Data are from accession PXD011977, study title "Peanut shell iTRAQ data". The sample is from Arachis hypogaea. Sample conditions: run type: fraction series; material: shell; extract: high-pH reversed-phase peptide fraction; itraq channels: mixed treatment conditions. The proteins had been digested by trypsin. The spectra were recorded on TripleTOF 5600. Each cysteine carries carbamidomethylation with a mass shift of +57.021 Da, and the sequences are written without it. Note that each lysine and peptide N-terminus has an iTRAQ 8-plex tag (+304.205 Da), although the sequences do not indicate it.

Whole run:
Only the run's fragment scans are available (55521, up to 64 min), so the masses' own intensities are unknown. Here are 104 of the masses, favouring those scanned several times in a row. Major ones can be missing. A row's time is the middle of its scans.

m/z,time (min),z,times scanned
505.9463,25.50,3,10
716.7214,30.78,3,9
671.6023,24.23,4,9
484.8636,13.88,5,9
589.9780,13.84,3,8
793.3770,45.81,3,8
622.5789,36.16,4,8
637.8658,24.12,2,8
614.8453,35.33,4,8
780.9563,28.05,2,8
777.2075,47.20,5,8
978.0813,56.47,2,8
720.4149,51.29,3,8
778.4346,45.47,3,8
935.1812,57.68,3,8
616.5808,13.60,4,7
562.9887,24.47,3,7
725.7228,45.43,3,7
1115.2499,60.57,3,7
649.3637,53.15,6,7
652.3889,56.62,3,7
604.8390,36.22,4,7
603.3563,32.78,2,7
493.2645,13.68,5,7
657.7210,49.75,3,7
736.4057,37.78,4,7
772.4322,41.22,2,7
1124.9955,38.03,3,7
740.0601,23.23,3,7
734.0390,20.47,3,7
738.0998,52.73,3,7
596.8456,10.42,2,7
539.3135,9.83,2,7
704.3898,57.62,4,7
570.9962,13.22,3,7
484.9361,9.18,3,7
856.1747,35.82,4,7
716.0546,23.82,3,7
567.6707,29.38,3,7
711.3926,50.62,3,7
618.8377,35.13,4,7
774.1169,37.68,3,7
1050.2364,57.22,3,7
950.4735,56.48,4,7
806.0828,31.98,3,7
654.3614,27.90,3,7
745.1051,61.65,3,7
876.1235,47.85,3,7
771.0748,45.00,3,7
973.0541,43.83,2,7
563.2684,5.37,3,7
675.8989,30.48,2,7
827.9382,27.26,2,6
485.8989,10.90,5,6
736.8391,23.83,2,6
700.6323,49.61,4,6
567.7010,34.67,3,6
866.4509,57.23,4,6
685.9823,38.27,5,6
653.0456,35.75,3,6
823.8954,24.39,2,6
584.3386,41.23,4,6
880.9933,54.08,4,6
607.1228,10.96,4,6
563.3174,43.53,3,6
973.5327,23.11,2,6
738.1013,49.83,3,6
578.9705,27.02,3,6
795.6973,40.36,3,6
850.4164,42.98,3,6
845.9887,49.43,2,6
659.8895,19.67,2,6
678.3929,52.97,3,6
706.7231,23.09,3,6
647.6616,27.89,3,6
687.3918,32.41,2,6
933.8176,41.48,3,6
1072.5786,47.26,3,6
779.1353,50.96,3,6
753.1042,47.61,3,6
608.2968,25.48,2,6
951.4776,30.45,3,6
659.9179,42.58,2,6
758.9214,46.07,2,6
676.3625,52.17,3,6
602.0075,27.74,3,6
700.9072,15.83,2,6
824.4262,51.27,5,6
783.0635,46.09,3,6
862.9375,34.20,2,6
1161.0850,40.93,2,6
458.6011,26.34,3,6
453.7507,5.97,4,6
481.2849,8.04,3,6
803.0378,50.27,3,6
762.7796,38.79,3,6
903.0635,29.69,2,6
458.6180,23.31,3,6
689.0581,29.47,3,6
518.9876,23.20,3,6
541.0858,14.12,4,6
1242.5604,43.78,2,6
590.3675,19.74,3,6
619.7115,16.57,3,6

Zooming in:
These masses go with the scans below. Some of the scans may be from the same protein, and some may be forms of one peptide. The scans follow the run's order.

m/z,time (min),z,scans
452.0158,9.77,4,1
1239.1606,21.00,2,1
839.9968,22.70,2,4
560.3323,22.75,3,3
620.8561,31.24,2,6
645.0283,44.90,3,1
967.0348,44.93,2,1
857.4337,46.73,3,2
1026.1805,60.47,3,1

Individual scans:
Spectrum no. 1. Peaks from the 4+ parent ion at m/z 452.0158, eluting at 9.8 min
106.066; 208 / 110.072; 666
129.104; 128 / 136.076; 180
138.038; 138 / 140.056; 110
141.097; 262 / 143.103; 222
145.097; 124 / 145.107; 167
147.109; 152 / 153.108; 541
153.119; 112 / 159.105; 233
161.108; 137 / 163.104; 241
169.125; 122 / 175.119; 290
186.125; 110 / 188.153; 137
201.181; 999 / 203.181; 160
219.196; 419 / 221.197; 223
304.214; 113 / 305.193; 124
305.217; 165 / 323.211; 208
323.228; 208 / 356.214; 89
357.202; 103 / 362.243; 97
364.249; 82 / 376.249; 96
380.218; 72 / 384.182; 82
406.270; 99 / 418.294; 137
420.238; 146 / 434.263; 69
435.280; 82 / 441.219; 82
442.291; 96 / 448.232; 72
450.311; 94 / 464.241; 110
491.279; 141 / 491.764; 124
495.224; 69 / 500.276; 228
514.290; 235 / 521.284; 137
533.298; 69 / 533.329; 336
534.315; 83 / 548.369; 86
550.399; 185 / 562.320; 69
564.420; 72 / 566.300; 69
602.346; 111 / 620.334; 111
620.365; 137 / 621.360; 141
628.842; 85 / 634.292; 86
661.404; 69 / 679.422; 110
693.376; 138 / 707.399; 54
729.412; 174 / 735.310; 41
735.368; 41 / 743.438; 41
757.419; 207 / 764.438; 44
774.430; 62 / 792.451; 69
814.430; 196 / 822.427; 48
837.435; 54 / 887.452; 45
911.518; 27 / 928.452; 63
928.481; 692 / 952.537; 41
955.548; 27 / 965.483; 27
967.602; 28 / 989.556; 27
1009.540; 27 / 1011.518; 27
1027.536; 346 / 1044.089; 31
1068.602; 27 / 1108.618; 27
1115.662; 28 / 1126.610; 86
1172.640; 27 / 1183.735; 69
Matched peaks: 928.48 b6, 110.07 immonium H, 1027.54 b7, 533.33 b2, 757.42 b4, 814.43 b5, 729.41 a4, 418.29 b1, 620.37 b3, 602.35 b3-H2O, 679.42 y3, 1126.61 b8, 1009.54 b7-H2O, 1108.62 b8-H2O
Call: IDSHGNVVEVK, 99%
Protein: Endoplasmic reticulum vesicle transporter C-terminal domain-containing protein (Ahy_B03g062210, A0A444ZTG5)

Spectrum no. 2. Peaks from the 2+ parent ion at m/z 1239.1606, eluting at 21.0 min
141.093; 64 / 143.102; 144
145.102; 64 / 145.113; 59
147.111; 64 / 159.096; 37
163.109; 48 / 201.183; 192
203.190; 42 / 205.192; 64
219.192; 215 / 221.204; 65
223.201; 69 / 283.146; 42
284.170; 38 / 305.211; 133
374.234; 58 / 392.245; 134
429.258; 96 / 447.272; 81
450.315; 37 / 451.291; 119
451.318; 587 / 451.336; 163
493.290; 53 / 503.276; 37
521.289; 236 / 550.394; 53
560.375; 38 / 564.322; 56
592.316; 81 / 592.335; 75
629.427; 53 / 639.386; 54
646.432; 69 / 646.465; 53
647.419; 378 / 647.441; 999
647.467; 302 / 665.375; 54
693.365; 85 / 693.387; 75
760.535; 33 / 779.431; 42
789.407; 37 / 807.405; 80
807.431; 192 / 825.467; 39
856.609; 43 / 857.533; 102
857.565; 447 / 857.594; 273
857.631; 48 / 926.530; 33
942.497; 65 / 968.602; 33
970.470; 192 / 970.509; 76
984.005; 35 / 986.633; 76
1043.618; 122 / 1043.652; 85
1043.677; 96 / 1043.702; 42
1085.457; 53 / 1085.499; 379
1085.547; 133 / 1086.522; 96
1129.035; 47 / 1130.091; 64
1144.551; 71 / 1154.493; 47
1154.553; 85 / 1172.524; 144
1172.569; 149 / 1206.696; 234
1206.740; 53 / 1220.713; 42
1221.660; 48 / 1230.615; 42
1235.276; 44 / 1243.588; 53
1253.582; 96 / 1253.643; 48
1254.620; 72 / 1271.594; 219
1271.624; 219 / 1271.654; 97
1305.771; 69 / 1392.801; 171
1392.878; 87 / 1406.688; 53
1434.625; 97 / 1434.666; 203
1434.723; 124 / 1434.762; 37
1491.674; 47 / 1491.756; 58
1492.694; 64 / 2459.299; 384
Matched peaks: 647.44 y3, 451.32 y1, 857.57 y5, 1085.50 b7, 521.29 b2, 1206.70 y8, 1271.59 b9, 1434.67 b10, 970.47 b6, 1392.80 y10, 1172.52 b8, 392.25 b1, 305.21 whole tag, 1253.58 b9-H2O, 693.37 b4, 1043.65 y7, 592.32 b3, 807.41 b5, 970.51 y15-NH3^2, 986.63 y6, 1305.77 y9, 564.32 a3, 665.38 a4, 629.43 y3-H2O, 493.29 a2, 550.39 y2, 1491.67 b11, 503.28 b2-H2O, 789.41 b5-H2O, 968.60 y6-H2O, 760.54 y4
Call: SEATNYDSVYGEPIPVK, 99%
Protein: Proteasome subunit alpha type (Ahy_B10g106084, A0A444X9P4)

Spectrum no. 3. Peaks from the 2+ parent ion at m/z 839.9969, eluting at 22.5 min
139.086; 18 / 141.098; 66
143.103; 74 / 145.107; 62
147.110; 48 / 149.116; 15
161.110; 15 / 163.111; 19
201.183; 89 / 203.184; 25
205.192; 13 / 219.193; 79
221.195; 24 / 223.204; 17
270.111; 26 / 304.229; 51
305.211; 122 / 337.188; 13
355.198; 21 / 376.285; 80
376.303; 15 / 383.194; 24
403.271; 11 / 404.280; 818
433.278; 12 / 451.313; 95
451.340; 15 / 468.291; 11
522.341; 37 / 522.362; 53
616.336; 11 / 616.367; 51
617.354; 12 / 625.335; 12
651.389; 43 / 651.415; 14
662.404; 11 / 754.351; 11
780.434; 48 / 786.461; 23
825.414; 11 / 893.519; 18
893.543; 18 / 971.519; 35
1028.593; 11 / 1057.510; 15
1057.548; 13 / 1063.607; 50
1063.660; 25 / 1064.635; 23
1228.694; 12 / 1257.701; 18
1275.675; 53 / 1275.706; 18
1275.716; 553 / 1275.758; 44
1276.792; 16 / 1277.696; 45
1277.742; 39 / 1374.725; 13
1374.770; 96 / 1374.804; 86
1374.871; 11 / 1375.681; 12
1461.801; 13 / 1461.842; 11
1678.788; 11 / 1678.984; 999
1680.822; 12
Matched peaks: 1678.98 p, 404.28 b1, 305.21 whole tag, 451.31 y1, 376.29 a1, 522.36 y2, 616.37 b3, 780.43 y4, 651.39 y3, 383.19 int PDGL, 786.46 b5, 1275.71 y9, 1257.70 y9-H2O, 893.52 y5, 1228.69 b9, 1028.59 b7
Call: VPDGLLEEAK, 99%
Protein: Proteasome subunit alpha type (Ahy_B10g106084, A0A444X9P4)

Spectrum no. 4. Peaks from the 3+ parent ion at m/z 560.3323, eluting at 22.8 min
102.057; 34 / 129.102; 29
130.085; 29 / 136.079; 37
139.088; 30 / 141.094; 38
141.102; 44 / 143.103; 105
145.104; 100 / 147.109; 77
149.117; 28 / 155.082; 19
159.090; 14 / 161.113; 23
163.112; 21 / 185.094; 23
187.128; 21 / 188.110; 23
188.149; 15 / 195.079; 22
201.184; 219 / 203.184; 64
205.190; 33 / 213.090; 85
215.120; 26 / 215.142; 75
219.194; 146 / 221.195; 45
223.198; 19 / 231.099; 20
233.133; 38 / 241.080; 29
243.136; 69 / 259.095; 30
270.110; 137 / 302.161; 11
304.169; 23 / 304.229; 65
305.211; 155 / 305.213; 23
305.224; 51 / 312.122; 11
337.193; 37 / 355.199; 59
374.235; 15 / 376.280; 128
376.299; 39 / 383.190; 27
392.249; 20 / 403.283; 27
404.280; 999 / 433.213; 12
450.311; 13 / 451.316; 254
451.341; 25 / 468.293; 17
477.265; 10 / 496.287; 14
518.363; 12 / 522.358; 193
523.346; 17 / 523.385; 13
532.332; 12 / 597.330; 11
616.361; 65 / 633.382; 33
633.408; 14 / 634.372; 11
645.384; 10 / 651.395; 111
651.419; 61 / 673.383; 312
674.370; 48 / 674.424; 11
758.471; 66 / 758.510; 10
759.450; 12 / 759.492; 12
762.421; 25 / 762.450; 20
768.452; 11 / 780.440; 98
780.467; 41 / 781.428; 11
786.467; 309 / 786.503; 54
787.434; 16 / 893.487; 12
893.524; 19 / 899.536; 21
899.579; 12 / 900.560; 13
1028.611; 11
The same neutral mass as scan 3, at another charge and at about the same time. Shared peaks include that scan's b3, b5, b7, y1, y2, y3, y4 and y5.
Matched peaks: 404.28 b1, 673.38 b4, 786.47 b5, 451.32 y1, 522.36 y2, 270.11 int PDG, 376.28 a1, 651.40 y3, 780.44 y4, 243.14 int LE, 758.47 a5, 616.36 b3, 102.06 immonium E, 633.38 y3-H2O, 383.19 int PDGL, 762.42 y4-H2O, 305.21 whole tag, 899.54 b6, 893.52 y5, 768.45 b5-H2O, 634.37 y3-NH3, 1028.61 b7, 645.38 a4
Call: VPDGLLEEAK, 99%
Protein: Proteasome subunit alpha type (Ahy_B10g106084, A0A444X9P4)

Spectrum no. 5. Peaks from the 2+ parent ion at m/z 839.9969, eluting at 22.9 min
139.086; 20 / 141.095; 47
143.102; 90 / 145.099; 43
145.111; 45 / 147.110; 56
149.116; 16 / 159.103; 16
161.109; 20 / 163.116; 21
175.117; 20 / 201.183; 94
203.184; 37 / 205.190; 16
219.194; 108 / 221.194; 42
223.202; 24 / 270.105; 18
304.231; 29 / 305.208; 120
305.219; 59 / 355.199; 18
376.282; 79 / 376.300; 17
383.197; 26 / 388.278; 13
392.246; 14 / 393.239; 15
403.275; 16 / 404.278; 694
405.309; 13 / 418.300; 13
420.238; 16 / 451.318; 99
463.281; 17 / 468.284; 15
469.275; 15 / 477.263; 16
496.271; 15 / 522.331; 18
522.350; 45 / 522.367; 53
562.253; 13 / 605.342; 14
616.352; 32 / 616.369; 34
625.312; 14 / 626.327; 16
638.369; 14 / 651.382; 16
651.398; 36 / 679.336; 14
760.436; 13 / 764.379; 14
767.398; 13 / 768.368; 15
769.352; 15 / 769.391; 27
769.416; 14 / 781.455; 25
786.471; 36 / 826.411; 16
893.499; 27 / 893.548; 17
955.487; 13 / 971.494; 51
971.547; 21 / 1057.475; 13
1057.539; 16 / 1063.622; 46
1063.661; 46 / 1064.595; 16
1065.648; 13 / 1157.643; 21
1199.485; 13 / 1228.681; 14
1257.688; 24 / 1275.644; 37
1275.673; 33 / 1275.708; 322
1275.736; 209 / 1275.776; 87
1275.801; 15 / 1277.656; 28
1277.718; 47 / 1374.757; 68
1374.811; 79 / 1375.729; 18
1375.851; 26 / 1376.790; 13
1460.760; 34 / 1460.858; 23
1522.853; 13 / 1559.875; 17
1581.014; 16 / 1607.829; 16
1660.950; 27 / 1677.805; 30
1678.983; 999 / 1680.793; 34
Same precursor as scan 3 and at about the same time. The peaks in common include that scan's b1, b3, b5, b9, y1, y2, y3 and y9.
Matched peaks: 1678.98 p, 404.28 b1, 1275.71 y9, 451.32 y1, 376.28 a1, 1063.62 y7, 522.35 y2, 651.40 y3, 786.47 b5, 616.37 b3, 1257.69 y9-H2O, 1157.64 b8, 638.37 y9^2, 1228.68 b9
Call: VPDGLLEEAK, 98%
Protein: Proteasome subunit alpha type (Ahy_B10g106084, A0A444X9P4)

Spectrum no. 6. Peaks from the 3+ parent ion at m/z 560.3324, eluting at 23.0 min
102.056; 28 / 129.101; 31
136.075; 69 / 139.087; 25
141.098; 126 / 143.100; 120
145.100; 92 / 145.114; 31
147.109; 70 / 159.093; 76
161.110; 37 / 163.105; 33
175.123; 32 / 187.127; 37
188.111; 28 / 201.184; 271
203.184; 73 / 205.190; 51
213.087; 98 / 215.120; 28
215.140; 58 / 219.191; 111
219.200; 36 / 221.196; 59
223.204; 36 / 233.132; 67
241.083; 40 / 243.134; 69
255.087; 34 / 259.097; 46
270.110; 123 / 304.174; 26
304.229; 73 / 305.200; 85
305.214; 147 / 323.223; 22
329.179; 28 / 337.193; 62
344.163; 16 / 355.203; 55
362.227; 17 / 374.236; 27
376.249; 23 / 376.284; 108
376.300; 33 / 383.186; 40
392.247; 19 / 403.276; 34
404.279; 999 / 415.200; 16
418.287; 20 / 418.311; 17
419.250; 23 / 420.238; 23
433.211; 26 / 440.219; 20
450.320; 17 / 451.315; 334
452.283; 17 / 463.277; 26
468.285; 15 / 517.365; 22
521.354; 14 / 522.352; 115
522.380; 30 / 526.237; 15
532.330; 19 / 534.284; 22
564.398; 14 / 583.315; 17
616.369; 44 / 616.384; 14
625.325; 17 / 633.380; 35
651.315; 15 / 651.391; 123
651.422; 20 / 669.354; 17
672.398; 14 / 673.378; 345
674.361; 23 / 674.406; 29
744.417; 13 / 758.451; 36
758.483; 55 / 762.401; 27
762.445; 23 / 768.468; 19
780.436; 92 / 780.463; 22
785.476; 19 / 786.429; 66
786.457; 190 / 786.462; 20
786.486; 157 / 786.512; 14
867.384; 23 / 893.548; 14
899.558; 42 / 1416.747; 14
The same precursor as scan 4 and at about the same time. Recurring here: that scan's b1, b4, b5, y1, y2, y3 and y4.
Matched peaks: 404.28 b1, 673.38 b4, 451.32 y1, 651.39 y3, 270.11 int PDG, 522.35 y2, 376.28 a1, 780.44 y4, 633.38 y3-H2O, 102.06 immonium E, 786.46 b5
Call: VPDGLLEEAK, 99%
Protein: Proteasome subunit alpha type (Ahy_B10g106084, A0A444X9P4)

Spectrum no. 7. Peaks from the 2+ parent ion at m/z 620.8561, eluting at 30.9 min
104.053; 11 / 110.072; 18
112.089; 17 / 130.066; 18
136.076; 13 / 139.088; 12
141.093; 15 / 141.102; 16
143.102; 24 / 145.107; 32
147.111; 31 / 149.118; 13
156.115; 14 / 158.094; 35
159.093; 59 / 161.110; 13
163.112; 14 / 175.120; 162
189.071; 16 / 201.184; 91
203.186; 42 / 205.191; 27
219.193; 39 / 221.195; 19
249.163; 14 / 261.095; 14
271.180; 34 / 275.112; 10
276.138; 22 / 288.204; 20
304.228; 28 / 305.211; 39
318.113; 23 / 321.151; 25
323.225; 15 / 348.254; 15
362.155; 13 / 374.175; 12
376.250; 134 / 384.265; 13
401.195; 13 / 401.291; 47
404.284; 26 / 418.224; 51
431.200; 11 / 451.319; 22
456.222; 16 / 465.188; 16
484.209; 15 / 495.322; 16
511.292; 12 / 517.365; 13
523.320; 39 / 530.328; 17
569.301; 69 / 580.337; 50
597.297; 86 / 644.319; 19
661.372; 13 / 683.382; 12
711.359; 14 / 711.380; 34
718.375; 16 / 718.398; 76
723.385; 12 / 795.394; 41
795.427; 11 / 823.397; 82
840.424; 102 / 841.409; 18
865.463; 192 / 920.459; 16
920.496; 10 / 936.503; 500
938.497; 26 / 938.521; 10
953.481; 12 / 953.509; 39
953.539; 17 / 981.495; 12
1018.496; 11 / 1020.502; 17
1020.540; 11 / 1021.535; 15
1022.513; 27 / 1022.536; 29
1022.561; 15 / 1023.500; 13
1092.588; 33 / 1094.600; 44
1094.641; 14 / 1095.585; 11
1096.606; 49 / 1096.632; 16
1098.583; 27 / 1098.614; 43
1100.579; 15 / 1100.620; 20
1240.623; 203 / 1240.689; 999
Matched peaks: 865.46 y7, 175.12 y1, 376.25 b1, 840.42 b5, 718.40 y6, 580.34 b3, 401.29 y3, 523.32 b2, 953.51 b6, 158.09 y1-NH3, 271.18 y2-NH3, 711.38 b4, 318.11 int GME, 288.20 y2, 530.33 y4, 112.09 immonium R-NH3, 495.32 a2, 348.25 a1, 384.27 y3-NH3, 661.37 y5, 374.18 int MEL, 431.20 int GMEL, 104.05 immonium M
Call: AFGMELLR, 99%
Protein: lactoylglutathione lyase (Ahy_A03g014445, A0A445DY22)

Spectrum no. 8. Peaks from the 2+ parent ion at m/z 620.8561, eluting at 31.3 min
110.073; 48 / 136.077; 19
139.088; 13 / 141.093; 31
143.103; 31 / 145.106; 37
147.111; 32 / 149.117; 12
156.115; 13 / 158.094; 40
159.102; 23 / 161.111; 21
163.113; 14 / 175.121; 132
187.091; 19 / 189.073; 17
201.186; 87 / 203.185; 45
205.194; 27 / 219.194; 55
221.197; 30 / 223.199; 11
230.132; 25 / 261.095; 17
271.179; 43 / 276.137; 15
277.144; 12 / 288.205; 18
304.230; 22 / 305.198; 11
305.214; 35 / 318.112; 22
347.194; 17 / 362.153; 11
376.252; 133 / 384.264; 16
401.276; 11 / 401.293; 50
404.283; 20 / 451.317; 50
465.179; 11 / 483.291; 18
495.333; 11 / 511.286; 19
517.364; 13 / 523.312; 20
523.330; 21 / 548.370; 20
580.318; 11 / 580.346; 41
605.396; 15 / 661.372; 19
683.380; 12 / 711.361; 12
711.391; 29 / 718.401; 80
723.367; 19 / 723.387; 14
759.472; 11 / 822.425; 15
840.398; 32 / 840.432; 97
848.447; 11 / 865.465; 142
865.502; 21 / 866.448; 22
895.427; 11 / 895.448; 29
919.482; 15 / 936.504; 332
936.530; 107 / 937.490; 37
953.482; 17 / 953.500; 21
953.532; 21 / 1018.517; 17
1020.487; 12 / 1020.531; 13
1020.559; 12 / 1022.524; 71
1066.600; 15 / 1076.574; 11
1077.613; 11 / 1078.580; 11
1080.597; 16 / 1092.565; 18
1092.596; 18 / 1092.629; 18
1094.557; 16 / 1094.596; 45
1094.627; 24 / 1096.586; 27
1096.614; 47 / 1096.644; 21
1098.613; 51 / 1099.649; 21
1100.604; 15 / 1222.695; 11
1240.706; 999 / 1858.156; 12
Same precursor as scan 7 and at about the same time. Shared peaks include scan 7's b5, b6, y1, y2, y3, y5, y6 and y7.
Matched peaks: 1240.71 p, 865.47 y7, 376.25 b1, 175.12 y1, 840.43 b5, 718.40 y6, 401.29 y3, 271.18 y2-NH3, 580.35 b3, 158.09 y1-NH3, 305.21 whole tag, 711.39 b4, 318.11 int GME, 953.50 b6, 523.31 b2, 661.37 y5, 288.21 y2, 384.26 y3-NH3, 822.43 b5-H2O, 1066.60 b7, 848.45 y7-NH3, 495.33 a2
Call: AFGMELLR, 99%
Protein: lactoylglutathione lyase (Ahy_A03g014445, A0A445DY22)

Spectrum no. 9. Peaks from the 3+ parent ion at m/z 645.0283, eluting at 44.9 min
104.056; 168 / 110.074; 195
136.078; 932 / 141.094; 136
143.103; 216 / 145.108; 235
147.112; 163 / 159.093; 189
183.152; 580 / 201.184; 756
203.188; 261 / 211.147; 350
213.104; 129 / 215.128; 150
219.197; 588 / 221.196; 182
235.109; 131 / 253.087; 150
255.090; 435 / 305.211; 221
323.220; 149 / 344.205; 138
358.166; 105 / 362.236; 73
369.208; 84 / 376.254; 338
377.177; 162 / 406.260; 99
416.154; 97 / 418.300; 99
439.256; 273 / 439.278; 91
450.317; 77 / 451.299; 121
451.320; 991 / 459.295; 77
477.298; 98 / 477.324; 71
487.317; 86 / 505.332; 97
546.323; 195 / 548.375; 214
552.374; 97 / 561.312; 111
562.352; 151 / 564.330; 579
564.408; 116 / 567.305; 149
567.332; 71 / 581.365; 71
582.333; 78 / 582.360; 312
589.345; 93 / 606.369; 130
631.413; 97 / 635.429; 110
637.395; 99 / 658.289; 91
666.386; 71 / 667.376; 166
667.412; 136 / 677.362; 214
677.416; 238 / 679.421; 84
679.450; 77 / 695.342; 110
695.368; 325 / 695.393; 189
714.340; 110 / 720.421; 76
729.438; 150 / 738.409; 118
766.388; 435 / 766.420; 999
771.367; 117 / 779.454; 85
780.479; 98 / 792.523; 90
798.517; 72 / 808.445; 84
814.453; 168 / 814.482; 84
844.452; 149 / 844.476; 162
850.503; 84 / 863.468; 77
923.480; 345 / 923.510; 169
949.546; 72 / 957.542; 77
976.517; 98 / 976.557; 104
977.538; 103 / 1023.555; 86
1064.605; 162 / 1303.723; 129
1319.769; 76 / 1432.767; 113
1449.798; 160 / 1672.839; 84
Matched peaks: 766.42 b5, 451.32 y1, 564.33 b3, 376.25 b1, 695.37 b4, 582.36 y2, 439.26 int PLID, 677.36 b4-H2O, 546.32 b3-H2O, 104.06 immonium M, 667.38 a4, 729.44 y3, 844.45 y4, 738.41 a5, 976.56 b7, 477.30 b2, 863.47 b6, 459.30 b2-H2O, 957.54 y5
Call: ATSMAPLIDFMK, 99%
Protein: Glycosyltransferase (Ahy_A07g030998, A0A445C2J7)

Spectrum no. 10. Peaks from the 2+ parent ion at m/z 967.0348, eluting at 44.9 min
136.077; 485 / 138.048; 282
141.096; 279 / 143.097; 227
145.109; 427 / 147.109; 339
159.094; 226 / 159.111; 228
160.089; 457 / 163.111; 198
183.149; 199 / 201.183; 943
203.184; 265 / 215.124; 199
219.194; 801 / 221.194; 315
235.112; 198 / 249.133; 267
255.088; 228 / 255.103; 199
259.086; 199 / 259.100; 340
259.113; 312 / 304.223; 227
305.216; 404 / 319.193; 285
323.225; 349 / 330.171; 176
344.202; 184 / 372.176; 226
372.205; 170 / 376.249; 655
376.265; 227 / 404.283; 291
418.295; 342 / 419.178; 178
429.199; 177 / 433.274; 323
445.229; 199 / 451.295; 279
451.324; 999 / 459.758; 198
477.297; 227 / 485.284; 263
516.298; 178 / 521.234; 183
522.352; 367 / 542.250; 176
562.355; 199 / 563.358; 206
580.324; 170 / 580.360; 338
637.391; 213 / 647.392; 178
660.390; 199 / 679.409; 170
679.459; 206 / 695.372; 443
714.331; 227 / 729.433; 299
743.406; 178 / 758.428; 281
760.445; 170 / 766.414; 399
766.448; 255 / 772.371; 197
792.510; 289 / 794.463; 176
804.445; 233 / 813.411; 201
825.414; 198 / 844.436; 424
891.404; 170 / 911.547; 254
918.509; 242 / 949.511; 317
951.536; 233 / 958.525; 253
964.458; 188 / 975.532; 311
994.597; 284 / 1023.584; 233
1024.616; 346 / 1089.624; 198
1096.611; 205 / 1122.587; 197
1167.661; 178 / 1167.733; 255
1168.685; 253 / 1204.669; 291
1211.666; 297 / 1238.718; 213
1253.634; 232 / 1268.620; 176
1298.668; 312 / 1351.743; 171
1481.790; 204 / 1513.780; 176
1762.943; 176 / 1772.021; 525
Same neutral mass as scan 9, at another charge and at about the same time. Shared peaks include that scan's b1, b2, b4, b5, y1 and y3.
Matched peaks: 451.32 y1, 376.25 b1, 695.37 b4, 305.22 whole tag, 766.41 b5, 729.43 y3, 1204.67 b9, 958.53 p-NH3^2, 477.30 b2, 1238.72 y8, 1089.62 b8, 1167.66 y7, 1351.74 b10
Call: ATSMAPLIDFMK, 99%
Protein: Glycosyltransferase (Ahy_A07g030998, A0A445C2J7)

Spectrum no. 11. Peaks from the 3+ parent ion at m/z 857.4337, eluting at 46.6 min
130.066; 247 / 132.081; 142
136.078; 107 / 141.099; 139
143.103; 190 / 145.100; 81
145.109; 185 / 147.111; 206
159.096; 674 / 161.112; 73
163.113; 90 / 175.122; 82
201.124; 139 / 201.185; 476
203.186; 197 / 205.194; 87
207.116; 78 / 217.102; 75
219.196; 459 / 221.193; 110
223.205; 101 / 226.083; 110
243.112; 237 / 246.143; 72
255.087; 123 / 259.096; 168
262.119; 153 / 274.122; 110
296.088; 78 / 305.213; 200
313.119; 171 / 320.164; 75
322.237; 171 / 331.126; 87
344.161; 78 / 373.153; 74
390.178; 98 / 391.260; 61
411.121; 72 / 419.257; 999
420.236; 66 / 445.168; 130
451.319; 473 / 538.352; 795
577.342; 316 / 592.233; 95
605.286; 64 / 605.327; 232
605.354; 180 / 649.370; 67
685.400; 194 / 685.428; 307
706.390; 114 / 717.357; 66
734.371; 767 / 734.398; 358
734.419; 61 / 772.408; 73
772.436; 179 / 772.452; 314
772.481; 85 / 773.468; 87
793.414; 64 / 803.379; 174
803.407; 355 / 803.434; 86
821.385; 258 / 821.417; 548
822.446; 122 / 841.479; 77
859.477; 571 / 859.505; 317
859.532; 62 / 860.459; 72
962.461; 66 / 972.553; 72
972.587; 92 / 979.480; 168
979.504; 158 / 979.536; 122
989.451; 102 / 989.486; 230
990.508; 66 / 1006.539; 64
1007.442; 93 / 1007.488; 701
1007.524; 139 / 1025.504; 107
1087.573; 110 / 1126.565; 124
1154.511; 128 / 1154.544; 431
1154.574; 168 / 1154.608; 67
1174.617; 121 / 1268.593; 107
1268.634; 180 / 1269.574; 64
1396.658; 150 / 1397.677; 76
Matched peaks: 419.26 b1, 538.35 y2, 734.37 b3, 1007.49 b5, 859.48 y5, 821.42 b4, 451.32 y1, 1154.54 b6, 803.41 b4-H2O, 577.34 a2, 772.45 y4, 685.43 y3, 605.33 b2, 989.49 b5-H2O, 305.21 whole tag, 262.12 int FN, 1396.66 b8, 201.12 int IS, 445.17 int NQSD, 1126.57 a6, 1174.62 y8, 706.39 a3, 1087.57 y7, 1268.59 b7, 390.18 int FNQ, 331.13 int QSD, 841.48 y5-H2O, 972.55 y6, 717.36 b3-NH3, 793.41 a4, 391.26 a1
Call: NWESWFNQSDISSFSK, 99%
Protein: CENP-V/GFA domain-containing protein (Ahy_A03g011296, A0A445DQE9)

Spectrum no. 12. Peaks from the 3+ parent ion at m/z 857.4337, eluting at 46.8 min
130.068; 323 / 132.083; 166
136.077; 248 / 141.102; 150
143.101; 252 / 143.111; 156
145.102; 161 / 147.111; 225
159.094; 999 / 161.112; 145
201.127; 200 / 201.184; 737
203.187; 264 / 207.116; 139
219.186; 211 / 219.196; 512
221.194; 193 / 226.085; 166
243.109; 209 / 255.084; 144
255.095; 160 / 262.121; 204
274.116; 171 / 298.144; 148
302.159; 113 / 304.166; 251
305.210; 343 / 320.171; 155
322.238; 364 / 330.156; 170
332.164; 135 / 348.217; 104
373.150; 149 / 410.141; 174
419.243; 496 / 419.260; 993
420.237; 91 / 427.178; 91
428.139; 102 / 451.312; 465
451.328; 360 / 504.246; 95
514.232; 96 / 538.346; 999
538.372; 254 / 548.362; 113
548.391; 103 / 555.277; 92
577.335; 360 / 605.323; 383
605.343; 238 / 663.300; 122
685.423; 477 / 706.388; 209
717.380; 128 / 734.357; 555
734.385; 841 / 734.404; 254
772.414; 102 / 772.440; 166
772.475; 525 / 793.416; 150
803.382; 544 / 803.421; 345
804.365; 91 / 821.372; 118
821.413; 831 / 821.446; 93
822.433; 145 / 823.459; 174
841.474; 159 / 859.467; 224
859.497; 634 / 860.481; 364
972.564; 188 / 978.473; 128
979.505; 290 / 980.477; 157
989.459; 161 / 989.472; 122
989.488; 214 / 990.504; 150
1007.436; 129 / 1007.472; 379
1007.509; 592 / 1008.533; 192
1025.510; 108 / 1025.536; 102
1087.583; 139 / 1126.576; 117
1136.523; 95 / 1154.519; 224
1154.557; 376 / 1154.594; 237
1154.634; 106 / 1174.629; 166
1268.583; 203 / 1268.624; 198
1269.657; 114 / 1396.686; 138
Same precursor as scan 11 and at about the same time. The peaks in common include scan 11's y1, y2, y3, y4, y5, y6, y7 and y8.
Matched peaks: 159.09 immonium W, 538.35 y2, 419.26 b1, 734.39 b3, 821.41 b4, 859.50 y5, 685.42 y3, 451.31 y1, 1007.47 b5, 1154.56 b6, 577.34 a2, 605.34 b2, 706.39 a3, 1268.58 b7, 972.56 y6, 772.44 y4, 1174.63 y8, 841.47 y5-H2O, 793.42 a4, 1087.58 y7, 1396.69 b8, 989.47 b5-H2O
Call: NWESWFNQSDISSFSK, 99%
Protein: CENP-V/GFA domain-containing protein (Ahy_A03g011296, A0A445DQE9)

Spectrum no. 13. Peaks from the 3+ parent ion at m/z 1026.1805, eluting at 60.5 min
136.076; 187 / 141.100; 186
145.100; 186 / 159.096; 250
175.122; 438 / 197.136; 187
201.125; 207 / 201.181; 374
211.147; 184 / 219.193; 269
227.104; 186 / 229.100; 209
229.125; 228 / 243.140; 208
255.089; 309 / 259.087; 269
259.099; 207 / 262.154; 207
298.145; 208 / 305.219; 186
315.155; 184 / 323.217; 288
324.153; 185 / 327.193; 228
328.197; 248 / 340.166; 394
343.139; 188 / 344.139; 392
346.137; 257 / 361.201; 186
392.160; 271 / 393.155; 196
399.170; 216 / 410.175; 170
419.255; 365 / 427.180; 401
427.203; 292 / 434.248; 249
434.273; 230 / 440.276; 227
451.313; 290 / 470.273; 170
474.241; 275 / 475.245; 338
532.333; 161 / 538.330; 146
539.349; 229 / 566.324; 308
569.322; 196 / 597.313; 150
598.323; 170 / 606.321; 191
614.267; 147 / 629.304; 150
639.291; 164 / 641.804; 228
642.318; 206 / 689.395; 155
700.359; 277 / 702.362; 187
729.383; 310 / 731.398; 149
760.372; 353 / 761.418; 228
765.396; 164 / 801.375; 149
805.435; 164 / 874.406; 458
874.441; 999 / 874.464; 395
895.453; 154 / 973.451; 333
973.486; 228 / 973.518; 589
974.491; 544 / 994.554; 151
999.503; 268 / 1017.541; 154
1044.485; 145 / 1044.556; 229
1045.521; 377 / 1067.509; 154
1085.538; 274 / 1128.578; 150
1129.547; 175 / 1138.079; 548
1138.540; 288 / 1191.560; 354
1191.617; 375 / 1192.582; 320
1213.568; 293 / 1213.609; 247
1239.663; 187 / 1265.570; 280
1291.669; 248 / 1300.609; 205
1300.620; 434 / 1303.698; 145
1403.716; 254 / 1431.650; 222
Matched peaks: 874.44 b4, 175.12 y1, 1191.56 y10, 760.37 b3, 1213.57 b7, 1085.54 b6, 1403.72 y12, 434.25 b1, 973.49 y8, 1431.65 b9, 262.15 y2, 1300.61 b8, 569.32 a2, 136.08 immonium Y, 702.36 y12^2, 1067.51 b6-H2O, 597.31 b2
Call: EYYNPNQSMLELVFAPAEEWVSR, 99%
Protein: Phytoene dehydrogenase (Ahy_B04g069072, A0A444ZBM2)

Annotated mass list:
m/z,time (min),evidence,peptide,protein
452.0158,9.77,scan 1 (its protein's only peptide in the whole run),IDSHGNVVEVK,Endoplasmic reticulum vesicle transporter C-terminal domain-containing protein (A0A444ZTG5) (rests on one peptide)
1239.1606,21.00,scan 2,SEATNYDSVYGEPIPVK,Proteasome subunit alpha type (A0A444X9P4)
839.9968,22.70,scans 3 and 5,VPDGLLEEAK,Proteasome subunit alpha type (A0A444X9P4)
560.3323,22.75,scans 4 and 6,VPDGLLEEAK,Proteasome subunit alpha type (A0A444X9P4)
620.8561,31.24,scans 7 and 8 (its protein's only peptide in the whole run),AFGMELLR,lactoylglutathione lyase (A0A445DY22) (rests on one peptide)
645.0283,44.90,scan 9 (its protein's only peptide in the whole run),ATSMAPLIDFMK,Glycosyltransferase (A0A445C2J7) (rests on one peptide)
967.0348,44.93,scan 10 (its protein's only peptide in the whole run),ATSMAPLIDFMK,Glycosyltransferase (A0A445C2J7) (rests on one peptide)
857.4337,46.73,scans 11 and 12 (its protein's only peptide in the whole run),NWESWFNQSDISSFSK,CENP-V/GFA domain-containing protein (A0A445DQE9) (rests on one peptide)
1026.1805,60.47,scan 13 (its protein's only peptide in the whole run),EYYNPNQSMLELVFAPAEEWVSR,Phytoene dehydrogenase (A0A444ZBM2) (rests on one peptide)

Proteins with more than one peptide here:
- Scans 2, 3, 4, 5 and 6: 2 peptides of Proteasome subunit alpha type (Ahy_B10g106084, A0A444X9P4). These scans cover residues 94-110 and 227-236 of its 249 residues.